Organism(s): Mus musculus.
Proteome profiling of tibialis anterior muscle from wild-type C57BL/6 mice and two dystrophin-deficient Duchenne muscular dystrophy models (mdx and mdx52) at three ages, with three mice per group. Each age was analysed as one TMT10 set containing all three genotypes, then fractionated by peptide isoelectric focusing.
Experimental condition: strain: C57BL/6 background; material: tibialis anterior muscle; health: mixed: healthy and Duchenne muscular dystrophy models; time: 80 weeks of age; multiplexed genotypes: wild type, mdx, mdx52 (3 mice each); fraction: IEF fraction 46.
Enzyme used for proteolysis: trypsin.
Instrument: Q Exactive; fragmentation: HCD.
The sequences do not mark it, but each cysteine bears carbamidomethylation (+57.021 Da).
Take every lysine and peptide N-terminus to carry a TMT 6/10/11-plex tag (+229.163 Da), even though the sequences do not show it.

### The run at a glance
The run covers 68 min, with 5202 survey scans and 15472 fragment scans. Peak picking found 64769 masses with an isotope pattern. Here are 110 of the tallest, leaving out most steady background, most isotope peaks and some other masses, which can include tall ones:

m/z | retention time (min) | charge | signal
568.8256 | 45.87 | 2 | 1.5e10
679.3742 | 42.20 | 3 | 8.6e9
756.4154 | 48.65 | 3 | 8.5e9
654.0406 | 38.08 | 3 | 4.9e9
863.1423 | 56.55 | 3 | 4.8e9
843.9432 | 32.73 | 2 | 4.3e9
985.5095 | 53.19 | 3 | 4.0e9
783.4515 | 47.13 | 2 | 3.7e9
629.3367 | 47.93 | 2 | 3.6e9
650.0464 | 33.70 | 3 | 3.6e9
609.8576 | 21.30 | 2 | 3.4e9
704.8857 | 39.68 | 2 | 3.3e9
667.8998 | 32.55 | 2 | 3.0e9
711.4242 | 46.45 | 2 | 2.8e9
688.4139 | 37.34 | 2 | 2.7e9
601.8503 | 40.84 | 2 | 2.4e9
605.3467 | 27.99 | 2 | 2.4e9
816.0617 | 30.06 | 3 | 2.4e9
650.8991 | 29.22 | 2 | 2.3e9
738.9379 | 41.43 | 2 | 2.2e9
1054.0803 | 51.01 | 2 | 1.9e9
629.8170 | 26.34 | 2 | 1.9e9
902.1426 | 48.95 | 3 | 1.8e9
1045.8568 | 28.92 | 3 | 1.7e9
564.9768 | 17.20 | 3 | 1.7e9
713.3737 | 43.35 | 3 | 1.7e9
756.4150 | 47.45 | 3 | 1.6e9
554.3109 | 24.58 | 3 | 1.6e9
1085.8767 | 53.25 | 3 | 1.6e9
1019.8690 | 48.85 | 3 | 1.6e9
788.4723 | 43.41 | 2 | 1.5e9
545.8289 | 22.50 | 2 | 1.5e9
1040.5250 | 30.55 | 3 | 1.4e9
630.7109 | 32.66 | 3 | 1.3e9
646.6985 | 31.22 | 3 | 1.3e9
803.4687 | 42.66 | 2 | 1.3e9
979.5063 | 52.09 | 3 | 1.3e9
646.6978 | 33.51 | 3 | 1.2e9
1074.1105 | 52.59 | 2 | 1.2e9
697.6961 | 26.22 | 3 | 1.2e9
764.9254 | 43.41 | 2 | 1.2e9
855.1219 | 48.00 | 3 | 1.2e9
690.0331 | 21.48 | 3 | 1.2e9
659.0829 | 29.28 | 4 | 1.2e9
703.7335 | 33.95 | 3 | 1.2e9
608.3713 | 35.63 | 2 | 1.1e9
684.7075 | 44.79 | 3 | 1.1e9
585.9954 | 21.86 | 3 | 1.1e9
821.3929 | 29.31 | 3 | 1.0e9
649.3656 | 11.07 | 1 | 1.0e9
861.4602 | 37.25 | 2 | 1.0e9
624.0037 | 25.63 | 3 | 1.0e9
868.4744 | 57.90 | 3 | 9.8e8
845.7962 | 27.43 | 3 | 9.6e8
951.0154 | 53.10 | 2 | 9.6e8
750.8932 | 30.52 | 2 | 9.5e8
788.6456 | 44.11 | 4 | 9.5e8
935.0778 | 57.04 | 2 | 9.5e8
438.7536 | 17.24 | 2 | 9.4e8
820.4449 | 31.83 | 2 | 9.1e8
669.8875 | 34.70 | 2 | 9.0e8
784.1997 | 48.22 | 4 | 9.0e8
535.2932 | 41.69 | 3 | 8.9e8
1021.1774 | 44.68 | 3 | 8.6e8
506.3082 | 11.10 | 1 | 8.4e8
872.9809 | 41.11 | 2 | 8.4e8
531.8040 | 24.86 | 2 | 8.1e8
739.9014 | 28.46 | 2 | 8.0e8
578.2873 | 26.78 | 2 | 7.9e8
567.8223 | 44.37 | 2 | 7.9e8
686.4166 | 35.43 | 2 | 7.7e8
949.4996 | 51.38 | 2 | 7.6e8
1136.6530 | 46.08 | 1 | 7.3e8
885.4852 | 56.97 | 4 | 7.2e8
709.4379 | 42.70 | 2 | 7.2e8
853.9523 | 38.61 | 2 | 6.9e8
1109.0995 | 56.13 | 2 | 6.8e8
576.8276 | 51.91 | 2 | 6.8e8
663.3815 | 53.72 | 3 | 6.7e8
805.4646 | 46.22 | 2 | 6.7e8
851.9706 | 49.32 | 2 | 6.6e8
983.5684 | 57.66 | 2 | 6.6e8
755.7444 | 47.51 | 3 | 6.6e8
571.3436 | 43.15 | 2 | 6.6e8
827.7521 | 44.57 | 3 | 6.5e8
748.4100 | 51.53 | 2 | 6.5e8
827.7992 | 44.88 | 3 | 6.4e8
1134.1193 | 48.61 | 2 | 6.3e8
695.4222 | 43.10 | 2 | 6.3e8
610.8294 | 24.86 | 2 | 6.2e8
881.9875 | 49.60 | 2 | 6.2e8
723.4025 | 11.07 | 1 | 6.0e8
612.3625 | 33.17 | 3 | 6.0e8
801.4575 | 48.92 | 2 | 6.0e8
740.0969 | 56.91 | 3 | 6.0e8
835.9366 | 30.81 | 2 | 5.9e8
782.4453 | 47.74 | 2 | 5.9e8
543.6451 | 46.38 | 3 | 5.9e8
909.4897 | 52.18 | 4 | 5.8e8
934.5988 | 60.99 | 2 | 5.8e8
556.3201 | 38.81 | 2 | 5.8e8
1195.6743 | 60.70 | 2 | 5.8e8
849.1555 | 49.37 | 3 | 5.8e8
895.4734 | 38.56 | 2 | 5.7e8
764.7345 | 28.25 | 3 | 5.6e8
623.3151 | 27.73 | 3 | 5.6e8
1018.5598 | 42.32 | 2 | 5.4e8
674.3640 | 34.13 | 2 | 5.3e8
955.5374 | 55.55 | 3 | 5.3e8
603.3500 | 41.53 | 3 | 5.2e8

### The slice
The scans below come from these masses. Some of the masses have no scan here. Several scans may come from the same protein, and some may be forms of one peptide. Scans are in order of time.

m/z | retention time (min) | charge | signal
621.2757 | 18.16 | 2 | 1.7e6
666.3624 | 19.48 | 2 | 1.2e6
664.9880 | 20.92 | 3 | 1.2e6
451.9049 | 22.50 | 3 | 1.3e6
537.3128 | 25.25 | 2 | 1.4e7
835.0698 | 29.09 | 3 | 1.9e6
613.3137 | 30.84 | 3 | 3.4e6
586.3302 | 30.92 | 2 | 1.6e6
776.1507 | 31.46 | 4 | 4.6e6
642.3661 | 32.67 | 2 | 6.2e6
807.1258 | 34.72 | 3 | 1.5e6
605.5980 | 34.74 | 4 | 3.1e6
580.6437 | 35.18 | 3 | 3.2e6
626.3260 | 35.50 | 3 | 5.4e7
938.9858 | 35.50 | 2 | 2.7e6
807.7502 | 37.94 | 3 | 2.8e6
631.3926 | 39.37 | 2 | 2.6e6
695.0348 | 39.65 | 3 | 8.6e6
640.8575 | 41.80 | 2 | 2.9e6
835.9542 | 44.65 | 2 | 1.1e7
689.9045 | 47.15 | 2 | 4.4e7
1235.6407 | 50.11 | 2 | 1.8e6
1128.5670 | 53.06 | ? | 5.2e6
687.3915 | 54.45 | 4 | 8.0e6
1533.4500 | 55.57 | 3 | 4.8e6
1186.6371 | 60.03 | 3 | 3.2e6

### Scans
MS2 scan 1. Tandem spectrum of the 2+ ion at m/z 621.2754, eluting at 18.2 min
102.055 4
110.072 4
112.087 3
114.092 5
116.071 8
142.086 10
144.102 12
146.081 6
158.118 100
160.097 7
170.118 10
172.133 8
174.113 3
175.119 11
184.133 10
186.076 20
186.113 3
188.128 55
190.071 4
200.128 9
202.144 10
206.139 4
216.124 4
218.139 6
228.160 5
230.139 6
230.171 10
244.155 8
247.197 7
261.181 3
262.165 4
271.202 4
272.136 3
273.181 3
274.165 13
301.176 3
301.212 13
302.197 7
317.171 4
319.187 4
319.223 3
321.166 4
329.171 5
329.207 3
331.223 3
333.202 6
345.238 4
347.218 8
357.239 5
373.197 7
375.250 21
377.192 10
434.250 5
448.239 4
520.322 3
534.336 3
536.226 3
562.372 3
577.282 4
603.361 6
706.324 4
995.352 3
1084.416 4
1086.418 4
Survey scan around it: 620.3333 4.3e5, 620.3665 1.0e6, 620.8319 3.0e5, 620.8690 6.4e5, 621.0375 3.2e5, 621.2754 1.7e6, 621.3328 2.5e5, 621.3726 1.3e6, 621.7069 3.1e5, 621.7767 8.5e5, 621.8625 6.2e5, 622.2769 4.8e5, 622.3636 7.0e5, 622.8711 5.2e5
Assignments:
175.12,y1 +R
536.23,y4 +CSN
448.24,b1 +W(+31.99)
577.28,b2 +E
706.32,b3 +E
272.14,y2-NH3
102.06,imm E
112.09,imm R-NH3
230.17,whole tag
Rank 1: W(+31.99)EECSNR
Match probability: 35%

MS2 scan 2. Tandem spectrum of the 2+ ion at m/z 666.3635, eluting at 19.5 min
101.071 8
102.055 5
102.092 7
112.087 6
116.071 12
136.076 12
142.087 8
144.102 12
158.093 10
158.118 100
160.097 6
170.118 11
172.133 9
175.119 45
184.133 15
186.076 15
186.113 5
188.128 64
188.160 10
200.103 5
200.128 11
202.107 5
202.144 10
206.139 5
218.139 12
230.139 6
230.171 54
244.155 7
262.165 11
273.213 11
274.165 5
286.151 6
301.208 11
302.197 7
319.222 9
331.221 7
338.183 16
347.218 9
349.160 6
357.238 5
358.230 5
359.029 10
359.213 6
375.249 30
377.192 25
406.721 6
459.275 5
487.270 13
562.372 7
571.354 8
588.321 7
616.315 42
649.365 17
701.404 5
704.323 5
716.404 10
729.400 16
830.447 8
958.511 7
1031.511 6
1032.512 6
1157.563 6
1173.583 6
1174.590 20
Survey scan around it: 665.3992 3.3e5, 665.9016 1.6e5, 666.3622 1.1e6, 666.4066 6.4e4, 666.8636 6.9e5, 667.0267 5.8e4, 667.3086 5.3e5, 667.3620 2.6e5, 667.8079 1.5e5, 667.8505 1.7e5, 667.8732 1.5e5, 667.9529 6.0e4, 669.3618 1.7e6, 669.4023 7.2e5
Assignments:
175.12,y1 +R
716.40,y6
1031.51,y9 +GEE
301.21,b1 +A
358.23,b2 +G
487.27,b3 +E
616.32,b4 +E
729.40,b5 +I
830.45,b6 +T
958.51,b7 +Q
158.09,y1-NH3
286.15,y2-NH3
273.21,a1
459.28,a3
588.32,a4
701.40,a5
101.07,imm Q
102.06,imm E
112.09,imm R-NH3
230.17,whole tag
1032.51,y9 M+1
Rank 1: AGEEITQAQR
Match probability: 99%

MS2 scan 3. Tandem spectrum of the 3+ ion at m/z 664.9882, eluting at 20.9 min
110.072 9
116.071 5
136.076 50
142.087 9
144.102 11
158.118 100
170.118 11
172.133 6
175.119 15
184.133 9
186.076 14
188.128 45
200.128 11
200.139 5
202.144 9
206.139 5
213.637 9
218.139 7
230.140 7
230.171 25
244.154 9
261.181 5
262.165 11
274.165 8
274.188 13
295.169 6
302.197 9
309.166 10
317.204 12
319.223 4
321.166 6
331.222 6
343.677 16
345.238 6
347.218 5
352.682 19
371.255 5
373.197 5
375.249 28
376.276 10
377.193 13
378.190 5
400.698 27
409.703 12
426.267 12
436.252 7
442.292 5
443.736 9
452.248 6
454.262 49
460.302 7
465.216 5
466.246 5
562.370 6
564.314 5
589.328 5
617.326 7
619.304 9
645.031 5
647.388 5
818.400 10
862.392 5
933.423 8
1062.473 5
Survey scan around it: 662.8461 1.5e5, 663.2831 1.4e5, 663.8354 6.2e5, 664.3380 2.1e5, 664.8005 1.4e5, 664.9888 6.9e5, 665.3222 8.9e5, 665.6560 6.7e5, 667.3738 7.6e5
Assignments:
175.12,y1 +R
274.19,y2 +V
619.30,y5 +SEE
862.39,y7 +NE
933.42,y8 +A
1062.47,y9 +E
317.20,b1 +S
454.26,b2 +H
617.33,b3 +Y
309.17,b3²⁺
352.68,b4²⁺ +S
818.40,b5 +N
409.70,b5²⁺
466.25,b6²⁺ +I
436.25,b2-H2O
343.68,b4-H2O²⁺
400.70,b5-H2O²⁺
426.27,a2
589.33,a3
110.07,imm H
136.08,imm Y
230.17,whole tag
Rank 1: SHYSNIEANESEEVR
Match probability: 99%

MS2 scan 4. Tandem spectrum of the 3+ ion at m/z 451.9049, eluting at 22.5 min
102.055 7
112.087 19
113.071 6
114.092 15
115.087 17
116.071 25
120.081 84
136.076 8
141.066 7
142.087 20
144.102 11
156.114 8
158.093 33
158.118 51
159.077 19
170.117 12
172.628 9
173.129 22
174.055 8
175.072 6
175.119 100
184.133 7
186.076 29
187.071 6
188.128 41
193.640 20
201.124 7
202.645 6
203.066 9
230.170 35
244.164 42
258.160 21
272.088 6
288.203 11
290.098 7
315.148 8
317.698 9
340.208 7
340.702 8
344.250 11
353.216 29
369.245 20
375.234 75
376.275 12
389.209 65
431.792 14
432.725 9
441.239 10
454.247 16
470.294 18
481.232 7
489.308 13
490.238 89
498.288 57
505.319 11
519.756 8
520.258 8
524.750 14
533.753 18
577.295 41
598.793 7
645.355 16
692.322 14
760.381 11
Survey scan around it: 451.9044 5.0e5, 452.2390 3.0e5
Assignments:
175.12,y1 +R
288.20,y2 +L
375.23,y3 +S
577.30,y5 +SD
692.32,y6 +D
193.64,b1²⁺ +R
258.16,b2²⁺ +E
389.21,b4²⁺ +FD
432.73,b5²⁺ +S
490.24,b6²⁺ +D
533.75,b7²⁺ +S
158.09,y1-NH3
498.29,b2-NH3
645.36,b3-NH3
760.38,b4-NH3
481.23,b6-H2O²⁺
524.75,b7-H2O²⁺
173.13,int. SL-CO
175.07,int. DS-CO
201.12,int. SL
203.07,int. DS
272.09,int. SDS-H2O
290.10,int. SDS
102.06,imm E
112.09,imm R-NH3
120.08,imm F
230.17,whole tag
Rank 1: REFDSDSLR
Match probability: 99%

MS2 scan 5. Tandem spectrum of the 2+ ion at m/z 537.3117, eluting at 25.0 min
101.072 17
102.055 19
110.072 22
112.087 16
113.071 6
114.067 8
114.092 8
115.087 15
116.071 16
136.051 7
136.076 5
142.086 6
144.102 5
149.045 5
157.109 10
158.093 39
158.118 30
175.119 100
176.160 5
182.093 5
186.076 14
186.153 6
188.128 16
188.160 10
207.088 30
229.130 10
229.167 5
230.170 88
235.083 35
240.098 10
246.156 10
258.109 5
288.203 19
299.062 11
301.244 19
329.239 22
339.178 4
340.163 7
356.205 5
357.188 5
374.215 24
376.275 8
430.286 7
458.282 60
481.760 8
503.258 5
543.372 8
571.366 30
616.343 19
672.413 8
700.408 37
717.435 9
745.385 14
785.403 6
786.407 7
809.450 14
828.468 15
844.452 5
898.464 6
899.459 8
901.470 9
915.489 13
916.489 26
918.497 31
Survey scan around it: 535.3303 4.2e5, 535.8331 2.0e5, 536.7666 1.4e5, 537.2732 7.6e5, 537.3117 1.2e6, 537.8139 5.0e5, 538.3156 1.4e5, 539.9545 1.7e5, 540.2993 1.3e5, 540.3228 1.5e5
Assignments:
175.12,y1 +R
246.16,y2 +A
374.22,y3 +Q
503.26,y4 +E
616.34,y5 +I
745.39,y6 +E
329.24,b1 +V
458.28,b2 +E
571.37,b3 +I
700.41,b4 +E
828.47,b5 +Q
157.11,y1-H2O
158.09,y1-NH3
229.13,y2-NH3
356.21,y3-H2O
357.19,y3-NH3
301.24,a1
430.29,a2
543.37,a3
672.41,a4
240.10,int. EQ-H2O
258.11,int. EQ
101.07,imm Q
102.06,imm E
112.09,imm R-NH3
230.17,whole tag
Rank 1: VEIEQAR
Match probability: 99%

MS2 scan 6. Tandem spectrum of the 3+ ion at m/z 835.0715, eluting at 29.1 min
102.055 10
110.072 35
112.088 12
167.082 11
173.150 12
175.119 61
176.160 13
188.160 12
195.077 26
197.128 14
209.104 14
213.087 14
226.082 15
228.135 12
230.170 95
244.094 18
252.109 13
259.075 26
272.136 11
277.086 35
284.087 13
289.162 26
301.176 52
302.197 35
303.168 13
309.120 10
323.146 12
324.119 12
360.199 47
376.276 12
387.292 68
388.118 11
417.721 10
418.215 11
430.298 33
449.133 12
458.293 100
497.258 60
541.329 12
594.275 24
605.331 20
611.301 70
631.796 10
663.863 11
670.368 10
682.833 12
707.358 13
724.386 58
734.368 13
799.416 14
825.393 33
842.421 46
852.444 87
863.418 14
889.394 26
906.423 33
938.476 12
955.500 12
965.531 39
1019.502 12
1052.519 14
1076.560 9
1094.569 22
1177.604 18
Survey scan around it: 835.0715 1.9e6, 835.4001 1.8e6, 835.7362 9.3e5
Assignments: no assignments
Rank 1: unassigned

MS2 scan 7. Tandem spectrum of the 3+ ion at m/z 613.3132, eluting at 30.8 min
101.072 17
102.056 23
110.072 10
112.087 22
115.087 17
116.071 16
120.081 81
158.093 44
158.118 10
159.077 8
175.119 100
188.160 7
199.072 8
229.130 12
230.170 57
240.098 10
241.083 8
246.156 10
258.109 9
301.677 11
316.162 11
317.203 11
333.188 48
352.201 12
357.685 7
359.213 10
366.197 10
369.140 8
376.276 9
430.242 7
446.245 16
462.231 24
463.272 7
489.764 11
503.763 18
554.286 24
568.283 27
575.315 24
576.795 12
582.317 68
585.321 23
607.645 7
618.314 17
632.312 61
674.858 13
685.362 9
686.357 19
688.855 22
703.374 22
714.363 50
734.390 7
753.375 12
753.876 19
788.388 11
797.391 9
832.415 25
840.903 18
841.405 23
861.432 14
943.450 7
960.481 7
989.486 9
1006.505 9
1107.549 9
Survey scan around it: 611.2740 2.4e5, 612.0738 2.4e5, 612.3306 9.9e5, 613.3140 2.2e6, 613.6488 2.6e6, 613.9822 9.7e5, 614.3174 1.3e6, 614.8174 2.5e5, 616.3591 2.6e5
Assignments:
175.12,y1 +R
246.16,y2 +A
333.19,y3 +S
462.23,y4 +E
575.32,y5 +L
703.37,y6 +Q
832.42,y7 +E
960.48,y8 +Q
1107.55,y9 +F
317.20,b1 +S
446.25,b2 +E
301.68,b3²⁺ +R
366.20,b4²⁺ +E
503.76,b6²⁺ +FQ
568.28,b7²⁺ +E
632.31,b8²⁺ +Q
688.86,b9²⁺ +L
753.38,b10²⁺ +E
158.09,y1-NH3
229.13,y2-NH3
316.16,y3-NH3
685.36,y6-H2O
943.45,y8-NH3
585.32,b3-NH3
714.36,b4-NH3
357.69,b4-NH3²⁺
861.43,b5-NH3
989.49,b6-NH3
159.08,int. SA
240.10,int. QE-H2O
258.11,int. QE
101.07,imm Q
102.06,imm E
112.09,imm R-NH3
120.08,imm F
230.17,whole tag
753.88,b10²⁺ M+1
Rank 1: SEREFQEQLESAR
Match probability: 99%

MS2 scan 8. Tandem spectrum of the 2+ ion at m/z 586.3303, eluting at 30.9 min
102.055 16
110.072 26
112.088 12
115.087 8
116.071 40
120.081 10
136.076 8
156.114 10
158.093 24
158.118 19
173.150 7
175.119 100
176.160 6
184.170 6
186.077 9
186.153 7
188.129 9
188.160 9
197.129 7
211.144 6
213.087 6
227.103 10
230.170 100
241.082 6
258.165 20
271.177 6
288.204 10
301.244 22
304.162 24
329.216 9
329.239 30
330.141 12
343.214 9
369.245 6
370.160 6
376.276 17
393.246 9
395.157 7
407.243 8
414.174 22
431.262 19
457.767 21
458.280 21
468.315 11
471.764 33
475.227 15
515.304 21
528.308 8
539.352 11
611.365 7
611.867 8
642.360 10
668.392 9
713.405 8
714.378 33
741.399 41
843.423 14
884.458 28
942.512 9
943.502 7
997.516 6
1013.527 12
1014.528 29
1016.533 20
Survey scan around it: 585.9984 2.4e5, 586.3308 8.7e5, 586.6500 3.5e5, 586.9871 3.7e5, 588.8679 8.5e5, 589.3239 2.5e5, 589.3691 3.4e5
Assignments:
175.12,y1 +R
288.20,y2 +I
431.26,y3 +E(+14.02)
714.38,y6 +GPE
843.42,y7 +E
329.24,b1 +V
458.28,b2 +E
515.30,b3 +G
741.40,b5 +PE
884.46,b6 +E(+14.02)
158.09,y1-NH3
271.18,y2-NH3
301.24,a1
713.41,a5
370.16,int. PEE(+14.02)
102.06,imm E
112.09,imm R-NH3
230.17,whole tag
Rank 1: VEGPEE(+14.02)IR
Match probability: 85%

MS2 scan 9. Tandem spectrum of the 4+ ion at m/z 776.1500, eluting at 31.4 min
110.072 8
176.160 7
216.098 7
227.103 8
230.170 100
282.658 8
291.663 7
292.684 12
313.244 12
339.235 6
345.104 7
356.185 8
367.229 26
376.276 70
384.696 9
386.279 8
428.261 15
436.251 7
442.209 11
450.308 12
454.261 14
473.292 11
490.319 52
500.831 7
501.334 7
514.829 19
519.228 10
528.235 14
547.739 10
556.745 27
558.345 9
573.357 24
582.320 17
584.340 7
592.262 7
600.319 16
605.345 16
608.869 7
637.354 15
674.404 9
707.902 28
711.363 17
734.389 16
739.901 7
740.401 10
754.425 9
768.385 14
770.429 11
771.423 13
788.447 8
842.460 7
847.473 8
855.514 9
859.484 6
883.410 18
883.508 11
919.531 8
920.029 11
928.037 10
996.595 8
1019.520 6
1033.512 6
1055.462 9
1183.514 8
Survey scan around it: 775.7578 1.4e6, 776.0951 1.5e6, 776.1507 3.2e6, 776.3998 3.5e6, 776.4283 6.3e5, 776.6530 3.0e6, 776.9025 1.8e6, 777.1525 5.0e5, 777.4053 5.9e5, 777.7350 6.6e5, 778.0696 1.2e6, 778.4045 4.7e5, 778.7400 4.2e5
Assignments:
376.28,y1 +K
490.32,y2 +N
637.35,y3 +M(+15.99)
740.40,y17³⁺
367.23,b1 +H
454.26,b2 +S
582.32,b3 +Q
291.66,b3²⁺
711.36,b4 +E
356.19,b4²⁺
768.39,b5 +G
384.70,b5²⁺
883.41,b6 +N(+0.98)
442.21,b6²⁺
1055.46,b8 +GD
528.24,b8²⁺
556.75,b9²⁺ +G
1183.51,b10 +A
592.26,b10²⁺
1033.51,b16²⁺
473.29,y2-NH3
573.36,y3-CH4SO
674.40,y4-CH4SO
788.45,y5-CH4SO
859.48,y6-CH4SO
436.25,b2-H2O
282.66,b3-H2O²⁺
519.23,b8-H2O²⁺
547.74,b9-H2O²⁺
339.24,a1
216.10,int. SQ
227.10,int. PE
345.10,int. GN(+0.98)GD
770.43,int. PEKEG
883.51,int. PEKEGL
110.07,imm H
230.17,whole tag
Rank 1: HSQEGN(+0.98)GDGAPEKEGLLANTM(+15.99)NK
Match probability: 98%

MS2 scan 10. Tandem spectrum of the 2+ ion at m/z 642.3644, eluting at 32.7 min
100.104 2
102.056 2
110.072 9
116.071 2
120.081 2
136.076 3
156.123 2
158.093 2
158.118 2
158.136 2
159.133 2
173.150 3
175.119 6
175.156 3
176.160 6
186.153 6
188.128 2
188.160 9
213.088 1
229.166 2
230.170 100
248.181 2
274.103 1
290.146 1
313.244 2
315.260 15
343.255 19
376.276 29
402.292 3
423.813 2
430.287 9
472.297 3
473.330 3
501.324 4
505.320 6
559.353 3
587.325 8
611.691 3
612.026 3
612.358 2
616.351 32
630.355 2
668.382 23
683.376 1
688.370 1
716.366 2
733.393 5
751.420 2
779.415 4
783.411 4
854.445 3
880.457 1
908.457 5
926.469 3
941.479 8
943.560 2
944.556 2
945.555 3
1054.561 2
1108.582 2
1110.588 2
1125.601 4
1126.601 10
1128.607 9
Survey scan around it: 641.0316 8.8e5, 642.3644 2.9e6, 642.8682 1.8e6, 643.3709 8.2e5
Assignments:
376.28,y1 +K
505.32,y2 +E
668.38,y3 +Y
783.41,y4 +D
854.45,y5 +A
941.48,y6 +S
343.26,b1 +L
430.29,b2 +S
501.32,b3 +A
616.35,b4 +D
779.42,b5 +Y
908.46,b6 +E
315.26,a1
402.29,a2
473.33,a3
751.42,a5
880.46,a6
274.10,int. SAD
102.06,imm E
136.08,imm Y
230.17,whole tag
Rank 1: LSADYEK
Match probability: 98%

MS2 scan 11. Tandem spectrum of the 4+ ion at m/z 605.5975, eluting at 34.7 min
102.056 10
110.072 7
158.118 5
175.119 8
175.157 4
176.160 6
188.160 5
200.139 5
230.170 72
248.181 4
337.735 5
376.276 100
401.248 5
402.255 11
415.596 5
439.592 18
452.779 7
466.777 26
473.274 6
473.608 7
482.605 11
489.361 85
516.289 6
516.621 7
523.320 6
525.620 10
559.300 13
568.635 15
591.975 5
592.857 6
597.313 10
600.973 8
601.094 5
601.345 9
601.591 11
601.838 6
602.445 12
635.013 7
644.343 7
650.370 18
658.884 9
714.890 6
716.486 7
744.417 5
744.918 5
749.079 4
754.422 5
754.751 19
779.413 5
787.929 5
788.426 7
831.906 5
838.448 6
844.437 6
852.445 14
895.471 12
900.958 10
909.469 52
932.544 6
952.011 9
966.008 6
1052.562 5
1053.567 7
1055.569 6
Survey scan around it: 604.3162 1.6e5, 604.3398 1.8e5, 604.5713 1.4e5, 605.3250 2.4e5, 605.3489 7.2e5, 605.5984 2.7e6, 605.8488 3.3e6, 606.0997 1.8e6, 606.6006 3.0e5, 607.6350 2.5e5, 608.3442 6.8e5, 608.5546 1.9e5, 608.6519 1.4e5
Assignments:
376.28,y1 +K
489.36,y2 +I
602.45,y3 +I
716.49,y4 +N
744.42,y10²⁺
337.74,b2²⁺ +SK
402.26,b3²⁺ +E
932.54,b4 +E
466.78,b4²⁺
523.32,b5²⁺ +I
401.25,b6³⁺ +R
658.88,b7²⁺ +D
439.59,b7³⁺
482.61,b8³⁺ +E
787.93,b9²⁺ +E
525.62,b9³⁺
852.45,b10²⁺ +E
568.64,b10³⁺
909.47,b11²⁺ +N
966.01,b12²⁺ +I
644.34,b12³⁺
592.86,b6-NH3²⁺
650.37,b7-NH3²⁺
714.89,b8-NH3²⁺
779.41,b9-NH3²⁺
900.96,b11-NH3²⁺
601.09,p-H2O⁴⁺
601.35,p-NH3⁴⁺
102.06,imm E
230.17,whole tag
601.59,p-NH3⁴⁺ M+1
601.84,p-NH3⁴⁺ M+2
744.92,y10²⁺ M+1
788.43,b9²⁺ M+1
Rank 1: SKEEIRDEEENIIK
Match probability: 99%

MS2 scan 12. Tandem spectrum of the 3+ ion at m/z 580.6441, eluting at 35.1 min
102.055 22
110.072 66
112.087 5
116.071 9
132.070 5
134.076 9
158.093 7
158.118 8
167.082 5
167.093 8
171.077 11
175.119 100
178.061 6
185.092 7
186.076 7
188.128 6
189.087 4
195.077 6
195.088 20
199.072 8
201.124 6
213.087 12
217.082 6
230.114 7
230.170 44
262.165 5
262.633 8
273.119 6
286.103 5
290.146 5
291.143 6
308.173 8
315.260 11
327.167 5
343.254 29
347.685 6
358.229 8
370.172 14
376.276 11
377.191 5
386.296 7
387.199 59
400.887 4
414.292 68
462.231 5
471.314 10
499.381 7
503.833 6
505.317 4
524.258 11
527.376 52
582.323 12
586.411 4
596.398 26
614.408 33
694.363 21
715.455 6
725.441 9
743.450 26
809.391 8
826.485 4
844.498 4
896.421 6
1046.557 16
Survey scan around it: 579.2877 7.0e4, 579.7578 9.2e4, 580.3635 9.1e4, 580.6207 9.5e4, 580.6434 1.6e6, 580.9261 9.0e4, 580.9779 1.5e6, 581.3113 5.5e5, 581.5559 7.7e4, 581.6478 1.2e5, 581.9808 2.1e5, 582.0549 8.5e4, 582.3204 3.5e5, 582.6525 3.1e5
Assignments:
175.12,y1 +R
290.15,y2 +D
387.20,y3 +P
524.26,y4 +H
262.63,y4²⁺
291.14,y5²⁺ +G
694.36,y6 +I
347.69,y6²⁺
809.39,y7 +D
896.42,y8 +S
343.25,b1 +L
414.29,b2 +A
527.38,b3 +L
614.41,b4 +S
743.45,b5 +E
844.50,b6 +T
1046.56,b8 +SD
158.09,y1-NH3
273.12,y2-NH3
370.17,y3-NH3
596.40,b4-H2O
725.44,b5-H2O
826.49,b6-H2O
315.26,a1
386.30,a2
499.38,a3
586.41,a4
715.46,a5
167.09,int. GH-CO
171.08,int. TS-H2O
185.09,int. PD-CO
189.09,int. TS
195.09,int. GH
199.07,int. SE-H2O
201.12,int. LS
213.09,int. PD
217.08,int. SE
308.17,int. IGH
102.06,imm E
110.07,imm H
112.09,imm R-NH3
230.17,whole tag
Rank 1: LALSETSDIGHPDR
Match probability: 99%

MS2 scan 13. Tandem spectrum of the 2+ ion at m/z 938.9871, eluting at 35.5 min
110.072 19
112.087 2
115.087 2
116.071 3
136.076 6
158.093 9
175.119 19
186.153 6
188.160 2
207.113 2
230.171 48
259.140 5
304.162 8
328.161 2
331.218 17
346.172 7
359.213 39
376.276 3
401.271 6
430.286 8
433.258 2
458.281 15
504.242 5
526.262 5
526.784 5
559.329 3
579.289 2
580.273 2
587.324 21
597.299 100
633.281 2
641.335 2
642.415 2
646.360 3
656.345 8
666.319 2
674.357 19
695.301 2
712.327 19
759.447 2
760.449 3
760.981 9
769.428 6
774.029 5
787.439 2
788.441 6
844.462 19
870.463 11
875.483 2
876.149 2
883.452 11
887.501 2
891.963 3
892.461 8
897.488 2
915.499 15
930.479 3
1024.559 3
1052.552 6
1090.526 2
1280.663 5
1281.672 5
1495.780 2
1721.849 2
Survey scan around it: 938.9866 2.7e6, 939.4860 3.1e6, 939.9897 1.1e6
Assignments:
175.12,y1 +R
526.26,y4 +YST
597.30,y5 +A
712.33,y6 +N(+0.98)
1090.53,y10
359.21,b1 +E
458.28,b2 +V
587.32,b3 +E
674.36,b4 +S
787.44,b5 +I
844.46,b6 +G
915.50,b7 +A
1052.55,b8 +H
526.78,b8²⁺
1280.66,b10 +LN(+0.98)
158.09,y1-NH3
259.14,y2-NH3
346.17,y3-NH3
579.29,y5-H2O
580.27,y5-NH3
695.30,y6-NH3
656.35,b4-H2O
769.43,b5-H2O
897.49,b7-H2O
331.22,a1
430.29,a2
559.33,a3
646.36,a4
759.45,a5
887.50,a7
1024.56,a8
930.48,p-NH3²⁺
110.07,imm H
112.09,imm R-NH3
136.08,imm Y
230.17,whole tag
1281.67,b10 M+1
Rank 1: EVESIGAHLN(+0.98)AYSTR
Match probability: 99%

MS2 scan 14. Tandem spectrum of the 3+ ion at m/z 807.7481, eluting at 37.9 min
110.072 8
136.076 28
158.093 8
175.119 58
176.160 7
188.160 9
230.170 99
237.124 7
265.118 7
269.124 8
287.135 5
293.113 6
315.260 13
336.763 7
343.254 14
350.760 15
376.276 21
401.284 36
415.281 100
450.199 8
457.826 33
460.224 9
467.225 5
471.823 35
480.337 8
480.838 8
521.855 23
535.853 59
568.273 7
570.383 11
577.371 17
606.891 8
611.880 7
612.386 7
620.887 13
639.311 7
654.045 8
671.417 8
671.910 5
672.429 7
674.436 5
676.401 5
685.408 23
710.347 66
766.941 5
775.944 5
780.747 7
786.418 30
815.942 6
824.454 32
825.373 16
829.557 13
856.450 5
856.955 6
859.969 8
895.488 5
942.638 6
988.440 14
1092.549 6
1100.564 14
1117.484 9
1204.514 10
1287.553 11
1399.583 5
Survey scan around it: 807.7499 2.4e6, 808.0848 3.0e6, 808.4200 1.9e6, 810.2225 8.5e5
Assignments:
175.12,y1 +R
467.23,y3 +YE
568.27,y4 +T
639.31,y5 +A
710.35,y6 +A
825.37,y7 +D
988.44,y8 +Y
1117.48,y9 +E
1204.51,y10 +S
343.25,b1 +L
350.76,b2²⁺ +K
829.56,b3 +E
415.28,b3²⁺
942.64,b4 +I
471.82,b4²⁺
535.85,b5²⁺ +Q
856.45,b10²⁺
158.09,y1-NH3
287.14,y2-NH3
450.20,y3-NH3
1287.55,y11-CH4SO
315.26,a1
786.42,p-CH4SO³⁺
237.12,int. TY-CO
265.12,int. TY
293.11,int. EY
136.08,imm Y
230.17,whole tag
856.96,b10²⁺ M+1
Rank 1: LKEIQM(+15.99)SEYDAATYER
Match probability: 90%

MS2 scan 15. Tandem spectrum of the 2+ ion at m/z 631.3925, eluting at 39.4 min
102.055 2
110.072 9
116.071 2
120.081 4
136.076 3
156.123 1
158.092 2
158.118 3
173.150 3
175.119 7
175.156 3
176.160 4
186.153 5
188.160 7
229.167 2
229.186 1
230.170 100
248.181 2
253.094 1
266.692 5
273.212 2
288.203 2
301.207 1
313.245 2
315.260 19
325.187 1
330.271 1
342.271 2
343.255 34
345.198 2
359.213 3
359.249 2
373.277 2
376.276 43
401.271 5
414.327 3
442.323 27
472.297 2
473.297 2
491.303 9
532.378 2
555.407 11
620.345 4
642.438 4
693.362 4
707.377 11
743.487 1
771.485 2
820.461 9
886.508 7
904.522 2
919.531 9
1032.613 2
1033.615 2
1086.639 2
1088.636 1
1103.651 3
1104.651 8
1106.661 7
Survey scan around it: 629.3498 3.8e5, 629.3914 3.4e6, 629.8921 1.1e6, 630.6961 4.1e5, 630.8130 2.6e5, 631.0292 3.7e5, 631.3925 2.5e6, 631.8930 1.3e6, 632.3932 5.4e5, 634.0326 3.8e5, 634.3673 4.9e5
Assignments:
376.28,y1 +K
491.30,y2 +D
620.35,y3 +E
707.38,y4 +S
820.46,y5 +L
919.53,y6 +V
343.26,b1 +I
442.32,b2 +V
555.41,b3 +L
642.44,b4 +S
771.49,b5 +E
886.51,b6 +D
359.25,y1-NH3
473.30,y2-H2O
315.26,a1
414.33,a2
743.49,a5
102.06,imm E
230.17,whole tag
Rank 1: IVLSEDK
Match probability: 99%

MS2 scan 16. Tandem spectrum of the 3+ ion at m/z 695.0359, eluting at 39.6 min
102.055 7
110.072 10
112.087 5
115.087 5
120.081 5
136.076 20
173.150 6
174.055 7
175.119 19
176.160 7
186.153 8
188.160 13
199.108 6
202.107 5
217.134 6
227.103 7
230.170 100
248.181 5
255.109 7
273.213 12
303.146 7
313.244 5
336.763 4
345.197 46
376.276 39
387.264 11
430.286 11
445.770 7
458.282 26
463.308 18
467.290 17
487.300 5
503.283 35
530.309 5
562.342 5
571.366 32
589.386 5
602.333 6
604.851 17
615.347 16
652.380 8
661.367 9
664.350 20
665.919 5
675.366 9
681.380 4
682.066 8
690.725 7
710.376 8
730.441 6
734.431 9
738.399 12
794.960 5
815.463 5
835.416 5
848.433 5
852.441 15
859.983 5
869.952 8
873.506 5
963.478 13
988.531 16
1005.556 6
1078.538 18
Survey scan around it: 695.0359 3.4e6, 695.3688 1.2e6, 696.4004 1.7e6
Assignments:
376.28,y1 +K
463.31,y2 +S
681.38,y3 +W(+31.99)
738.40,y4 +G
852.44,y5 +N
1078.54,y7 +PE
869.95,y12²⁺
345.20,b1 +D
458.28,b2 +I
571.37,b3 +L
734.43,b4 +Y
445.77,b5²⁺ +R
1005.56,b6 +D
503.28,b6²⁺
664.35,y3-NH3
835.42,y5-NH3
963.48,y6-H2O
873.51,b5-NH3
988.53,b6-NH3
430.29,a2
199.11,int. PE-CO
227.10,int. PE
102.06,imm E
112.09,imm R-NH3
136.08,imm Y
230.17,whole tag
Rank 1: DILYRDPENGW(+31.99)SK
Match probability: 90%

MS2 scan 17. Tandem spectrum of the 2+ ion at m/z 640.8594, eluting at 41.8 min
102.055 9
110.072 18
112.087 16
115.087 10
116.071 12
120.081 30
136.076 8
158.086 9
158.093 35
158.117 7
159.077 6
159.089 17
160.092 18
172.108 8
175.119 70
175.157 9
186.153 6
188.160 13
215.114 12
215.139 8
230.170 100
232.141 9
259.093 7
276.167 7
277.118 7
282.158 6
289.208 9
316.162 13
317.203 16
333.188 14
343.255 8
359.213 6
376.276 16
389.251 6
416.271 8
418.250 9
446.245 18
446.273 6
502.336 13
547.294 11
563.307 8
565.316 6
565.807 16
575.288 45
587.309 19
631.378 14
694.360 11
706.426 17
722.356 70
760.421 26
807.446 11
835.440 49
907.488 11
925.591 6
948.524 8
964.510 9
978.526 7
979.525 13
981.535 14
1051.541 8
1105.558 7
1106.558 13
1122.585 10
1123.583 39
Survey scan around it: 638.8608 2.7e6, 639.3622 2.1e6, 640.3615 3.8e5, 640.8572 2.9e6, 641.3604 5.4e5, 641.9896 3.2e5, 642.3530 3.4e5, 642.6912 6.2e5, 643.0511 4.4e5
Assignments:
175.12,y1 +R
232.14,y2 +G
333.19,y3 +T
446.27,y4 +I
706.43,y6 +FL
964.51,y8 +EE
317.20,b1 +S
446.25,b2 +E
575.29,b3 +E
722.36,b4 +F
835.44,b5 +L
948.52,b6 +I
158.09,y1-NH3
215.11,y2-NH3
316.16,y3-NH3
289.21,a1
418.25,a2
547.29,a3
694.36,a4
807.45,a5
159.08,int. TG
215.14,int. IT
259.09,int. EE
277.12,int. EF
102.06,imm E
112.09,imm R-NH3
120.08,imm F
230.17,whole tag
Rank 1: SEEFLITGR
Match probability: 99%

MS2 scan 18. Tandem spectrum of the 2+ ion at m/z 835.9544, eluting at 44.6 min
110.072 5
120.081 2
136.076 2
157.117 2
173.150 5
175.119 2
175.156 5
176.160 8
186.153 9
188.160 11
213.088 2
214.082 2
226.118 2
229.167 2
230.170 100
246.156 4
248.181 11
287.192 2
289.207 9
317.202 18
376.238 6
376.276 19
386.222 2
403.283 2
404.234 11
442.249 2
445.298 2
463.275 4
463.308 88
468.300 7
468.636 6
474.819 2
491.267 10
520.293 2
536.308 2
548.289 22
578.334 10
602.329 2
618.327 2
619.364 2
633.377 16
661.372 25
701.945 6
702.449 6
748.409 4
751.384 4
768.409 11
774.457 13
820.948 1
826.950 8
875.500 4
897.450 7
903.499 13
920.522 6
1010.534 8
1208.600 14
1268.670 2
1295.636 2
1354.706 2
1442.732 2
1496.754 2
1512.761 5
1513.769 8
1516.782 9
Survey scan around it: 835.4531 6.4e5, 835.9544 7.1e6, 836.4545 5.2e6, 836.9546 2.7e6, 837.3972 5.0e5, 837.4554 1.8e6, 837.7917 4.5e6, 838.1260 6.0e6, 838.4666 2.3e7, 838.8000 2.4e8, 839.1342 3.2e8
Assignments:
376.28,y1 +K
463.31,y2 +S
578.33,y3 +D
768.41,y4 +W(+3.99)
897.45,y5 +E
1010.53,y6 +L
1354.71,y10
317.20,b1 +S
404.23,b2 +S
491.27,b3 +S
548.29,b4 +G
661.37,b5 +L
774.46,b6 +L
903.50,b7 +E
1208.60,b9 +W(+3.99)D
1295.64,b10 +S
445.30,y2-H2O
751.38,y4-NH3
386.22,b2-H2O
289.21,a1
376.24,a2
463.28,a3
520.29,a4
633.38,a5
875.50,a7
826.95,p-H2O²⁺
230.17,whole tag
Rank 1: SSSGLLEW(+3.99)DSK
Match probability: 90%

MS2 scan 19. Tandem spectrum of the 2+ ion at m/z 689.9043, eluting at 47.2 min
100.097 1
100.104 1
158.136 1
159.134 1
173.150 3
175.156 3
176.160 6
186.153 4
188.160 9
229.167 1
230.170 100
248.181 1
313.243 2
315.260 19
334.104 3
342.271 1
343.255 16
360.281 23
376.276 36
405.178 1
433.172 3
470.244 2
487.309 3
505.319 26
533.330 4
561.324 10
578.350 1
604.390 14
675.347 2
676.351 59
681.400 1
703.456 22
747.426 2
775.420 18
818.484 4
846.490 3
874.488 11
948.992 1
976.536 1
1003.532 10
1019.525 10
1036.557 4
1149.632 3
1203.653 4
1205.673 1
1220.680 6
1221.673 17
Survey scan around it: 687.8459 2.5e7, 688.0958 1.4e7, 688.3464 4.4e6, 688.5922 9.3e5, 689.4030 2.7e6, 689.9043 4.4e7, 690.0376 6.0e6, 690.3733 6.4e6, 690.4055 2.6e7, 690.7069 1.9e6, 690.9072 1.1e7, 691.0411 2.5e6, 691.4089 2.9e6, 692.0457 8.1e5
Assignments:
376.28,y1 +K
505.32,y2 +E
604.39,y3 +V
703.46,y4 +V
818.48,y5 +D
1036.56,y6 +W(+31.99)
343.26,b1 +I
561.32,b2 +W(+31.99)
676.35,b3 +D
775.42,b4 +V
874.49,b5 +V
1003.53,b6 +E
487.31,y2-H2O
1019.53,y6-NH3
315.26,a1
533.33,a2
747.43,a4
846.49,a5
334.10,int. W(+31.99)D
433.17,int. W(+31.99)DV
230.17,whole tag
Rank 1: IW(+31.99)DVVEK
Match probability: 90%

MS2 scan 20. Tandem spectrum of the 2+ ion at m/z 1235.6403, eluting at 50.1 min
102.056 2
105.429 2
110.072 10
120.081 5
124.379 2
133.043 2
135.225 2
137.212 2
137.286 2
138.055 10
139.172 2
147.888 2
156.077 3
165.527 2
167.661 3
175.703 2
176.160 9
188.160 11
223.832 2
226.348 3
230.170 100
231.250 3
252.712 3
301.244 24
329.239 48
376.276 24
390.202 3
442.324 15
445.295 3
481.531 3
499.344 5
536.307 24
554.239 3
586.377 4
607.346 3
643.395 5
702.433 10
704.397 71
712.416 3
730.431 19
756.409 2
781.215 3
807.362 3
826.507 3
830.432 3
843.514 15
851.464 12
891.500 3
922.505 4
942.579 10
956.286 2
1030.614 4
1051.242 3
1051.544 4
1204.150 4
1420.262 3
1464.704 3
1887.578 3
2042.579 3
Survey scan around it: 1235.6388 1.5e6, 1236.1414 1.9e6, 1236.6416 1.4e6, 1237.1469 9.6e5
Assignments:
376.28,y1 +K
536.31,y2 +C
607.35,y3 +A
704.40,y4 +P
851.46,y5 +F
922.51,y6 +A
1051.54,y7 +E
329.24,b1 +V
442.32,b2 +L
499.34,b3 +G
586.38,b4 +S
643.40,b5 +G
730.43,b6 +S
843.51,b7 +L
942.58,b8 +V
1464.70,y11-CH4SO
712.42,b6-H2O
301.24,a1
702.43,a6
102.06,imm E
120.08,imm F
133.04,imm C(cam)
230.17,whole tag
Rank 1: VLGSGSLVSM(+15.99)QDEAFPACK
Match probability: 99%

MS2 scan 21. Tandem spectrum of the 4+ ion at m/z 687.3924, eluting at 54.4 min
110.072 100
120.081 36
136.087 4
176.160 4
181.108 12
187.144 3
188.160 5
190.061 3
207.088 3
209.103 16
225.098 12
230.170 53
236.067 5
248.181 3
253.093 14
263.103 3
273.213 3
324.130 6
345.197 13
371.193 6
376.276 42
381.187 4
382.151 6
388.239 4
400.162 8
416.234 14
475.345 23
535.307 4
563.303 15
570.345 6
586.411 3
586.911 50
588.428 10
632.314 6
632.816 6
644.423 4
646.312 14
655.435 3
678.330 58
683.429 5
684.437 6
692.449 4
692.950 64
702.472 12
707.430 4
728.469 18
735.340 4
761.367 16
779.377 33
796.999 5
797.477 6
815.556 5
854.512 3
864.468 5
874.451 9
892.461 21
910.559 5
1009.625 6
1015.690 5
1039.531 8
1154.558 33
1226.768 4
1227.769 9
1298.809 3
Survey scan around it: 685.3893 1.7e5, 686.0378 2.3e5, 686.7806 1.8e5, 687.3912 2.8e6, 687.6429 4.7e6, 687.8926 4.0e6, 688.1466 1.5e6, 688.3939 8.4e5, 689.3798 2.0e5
Assignments:
376.28,y1 +K
475.35,y2 +V
588.43,y3 +L
702.47,y4 +N
815.56,y5 +L
586.91,y6²⁺ +K
644.42,y7²⁺ +D
692.95,y8²⁺ +P
728.47,y9²⁺ +A
797.00,y10²⁺ +H
854.51,y11²⁺ +D
345.20,b1 +D
416.23,b2 +A
563.30,b3 +F
678.33,b4 +D
779.38,b5 +T
892.46,b6 +L
1039.53,b7 +F
1154.56,b8 +D
646.31,b9²⁺ +H
684.44,y8-NH3²⁺
761.37,b5-H2O
874.45,b6-H2O
388.24,a2
535.31,a3
864.47,a6
181.11,int. HA-CO
209.10,int. HA
225.10,int. DH-CO
253.09,int. DH
263.10,int. FD
324.13,int. DHA
400.16,int. FDH
570.35,int. PDK
683.43,int. PDKL
797.48,int. PDKLN
910.56,int. PDKLNL
110.07,imm H
120.08,imm F
230.17,whole tag
Rank 1: DAFDTLFDHAPDKLNLVK
Match probability: 99%

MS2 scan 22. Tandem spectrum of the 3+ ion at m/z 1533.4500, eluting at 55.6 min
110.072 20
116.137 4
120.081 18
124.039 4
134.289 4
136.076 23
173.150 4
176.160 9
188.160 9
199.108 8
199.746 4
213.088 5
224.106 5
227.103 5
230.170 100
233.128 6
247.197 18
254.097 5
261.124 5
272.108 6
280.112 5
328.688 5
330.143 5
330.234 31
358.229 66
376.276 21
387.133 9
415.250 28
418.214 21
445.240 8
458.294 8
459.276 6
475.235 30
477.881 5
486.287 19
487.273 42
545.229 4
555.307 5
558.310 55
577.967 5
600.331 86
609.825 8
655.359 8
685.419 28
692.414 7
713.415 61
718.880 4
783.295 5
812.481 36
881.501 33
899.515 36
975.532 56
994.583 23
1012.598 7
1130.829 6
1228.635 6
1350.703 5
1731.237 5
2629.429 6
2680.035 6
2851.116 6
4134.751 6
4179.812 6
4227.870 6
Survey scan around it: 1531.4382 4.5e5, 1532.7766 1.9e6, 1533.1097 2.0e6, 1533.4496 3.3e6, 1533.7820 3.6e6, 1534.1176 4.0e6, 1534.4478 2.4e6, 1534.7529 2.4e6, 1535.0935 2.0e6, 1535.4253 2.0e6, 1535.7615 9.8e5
Assignments:
376.28,y1 +K
692.41,y4 +STQ
975.53,y7 +PGE
358.23,b1 +Q
415.25,b2 +G
486.29,b3 +A
600.33,b4 +N
713.42,b5 +I
812.48,b6 +V
899.52,b7 +S
1012.60,b8 +L
881.50,b7-H2O
994.58,b8-H2O
330.23,a1
458.29,a3
685.42,a5
199.11,int. PE-CO
213.09,int. PD
227.10,int. PE
233.13,int. PY-CO
261.12,int. PY
387.13,int. PEC
120.08,imm F
136.08,imm Y
230.17,whole tag
Rank 1: QGANIVSLPECFNSPYGTTYFPDYAEKIPGESTQK at M+2
Match probability: 85%

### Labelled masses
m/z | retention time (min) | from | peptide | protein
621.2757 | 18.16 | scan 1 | W(+31.99)EECSNR (only a guess) | Stbd1, if the peptide is right
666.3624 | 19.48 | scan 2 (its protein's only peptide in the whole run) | AGEEITQAQR | Ncf1 (rests on one peptide)
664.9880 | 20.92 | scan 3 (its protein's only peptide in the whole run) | SHYSNIEANESEEVR | Capns1 (rests on one peptide)
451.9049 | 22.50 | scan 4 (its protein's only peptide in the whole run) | REFDSDSLR | Ank3 (rests on one peptide)
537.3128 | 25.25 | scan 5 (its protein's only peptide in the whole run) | VEIEQAR | Acad12 (or a close relative) (rests on one peptide)
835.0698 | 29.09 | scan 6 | no label | -
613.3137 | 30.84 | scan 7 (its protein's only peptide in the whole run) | SEREFQEQLESAR | Mccc1 (rests on one peptide)
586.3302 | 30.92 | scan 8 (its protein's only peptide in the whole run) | VEGPEE(+14.02)IR | Clybl (rests on one peptide)
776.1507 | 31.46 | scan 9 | HSQEGN(+0.98)GDGAPEKEGLLANTM(+15.99)NK | Scn4a
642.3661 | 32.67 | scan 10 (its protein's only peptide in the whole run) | LSADYEK | Akap12 (rests on one peptide)
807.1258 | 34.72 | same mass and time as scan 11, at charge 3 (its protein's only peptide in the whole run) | SKEEIRDEEENIIK | Dnajc25 (rests on one peptide)
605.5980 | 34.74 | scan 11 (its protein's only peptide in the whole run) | SKEEIRDEEENIIK | Dnajc25 (rests on one peptide)
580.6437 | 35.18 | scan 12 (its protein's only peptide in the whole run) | LALSETSDIGHPDR | Tmem41a (rests on one peptide)
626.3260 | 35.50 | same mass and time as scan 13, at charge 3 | EVESIGAHLN(+0.98)AYSTR | Uqcrc1
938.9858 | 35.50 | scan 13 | EVESIGAHLN(+0.98)AYSTR | Uqcrc1
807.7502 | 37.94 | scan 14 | LKEIQM(+15.99)SEYDAATYER | Vwa8
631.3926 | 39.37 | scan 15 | IVLSEDK | Manba
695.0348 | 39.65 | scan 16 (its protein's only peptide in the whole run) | DILYRDPENGW(+31.99)SK | Klhl31 (rests on one peptide)
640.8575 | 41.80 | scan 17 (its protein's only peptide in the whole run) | SEEFLITGR | Timp1 (rests on one peptide)
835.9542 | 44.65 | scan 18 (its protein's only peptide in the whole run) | SSSGLLEW(+3.99)DSK | Hnrnpl (rests on one peptide)
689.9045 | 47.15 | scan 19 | IW(+31.99)DVVEK | C3
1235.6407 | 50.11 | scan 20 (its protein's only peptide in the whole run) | VLGSGSLVSM(+15.99)QDEAFPACK | Map1s (rests on one peptide)
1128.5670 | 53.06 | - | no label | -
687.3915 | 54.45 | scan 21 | DAFDTLFDHAPDKLNLVK | Parvb
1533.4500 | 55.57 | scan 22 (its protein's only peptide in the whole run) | QGANIVSLPECFNSPYGTTYFPDYAEKIPGESTQK at M+2 | Nit2 (rests on one peptide)
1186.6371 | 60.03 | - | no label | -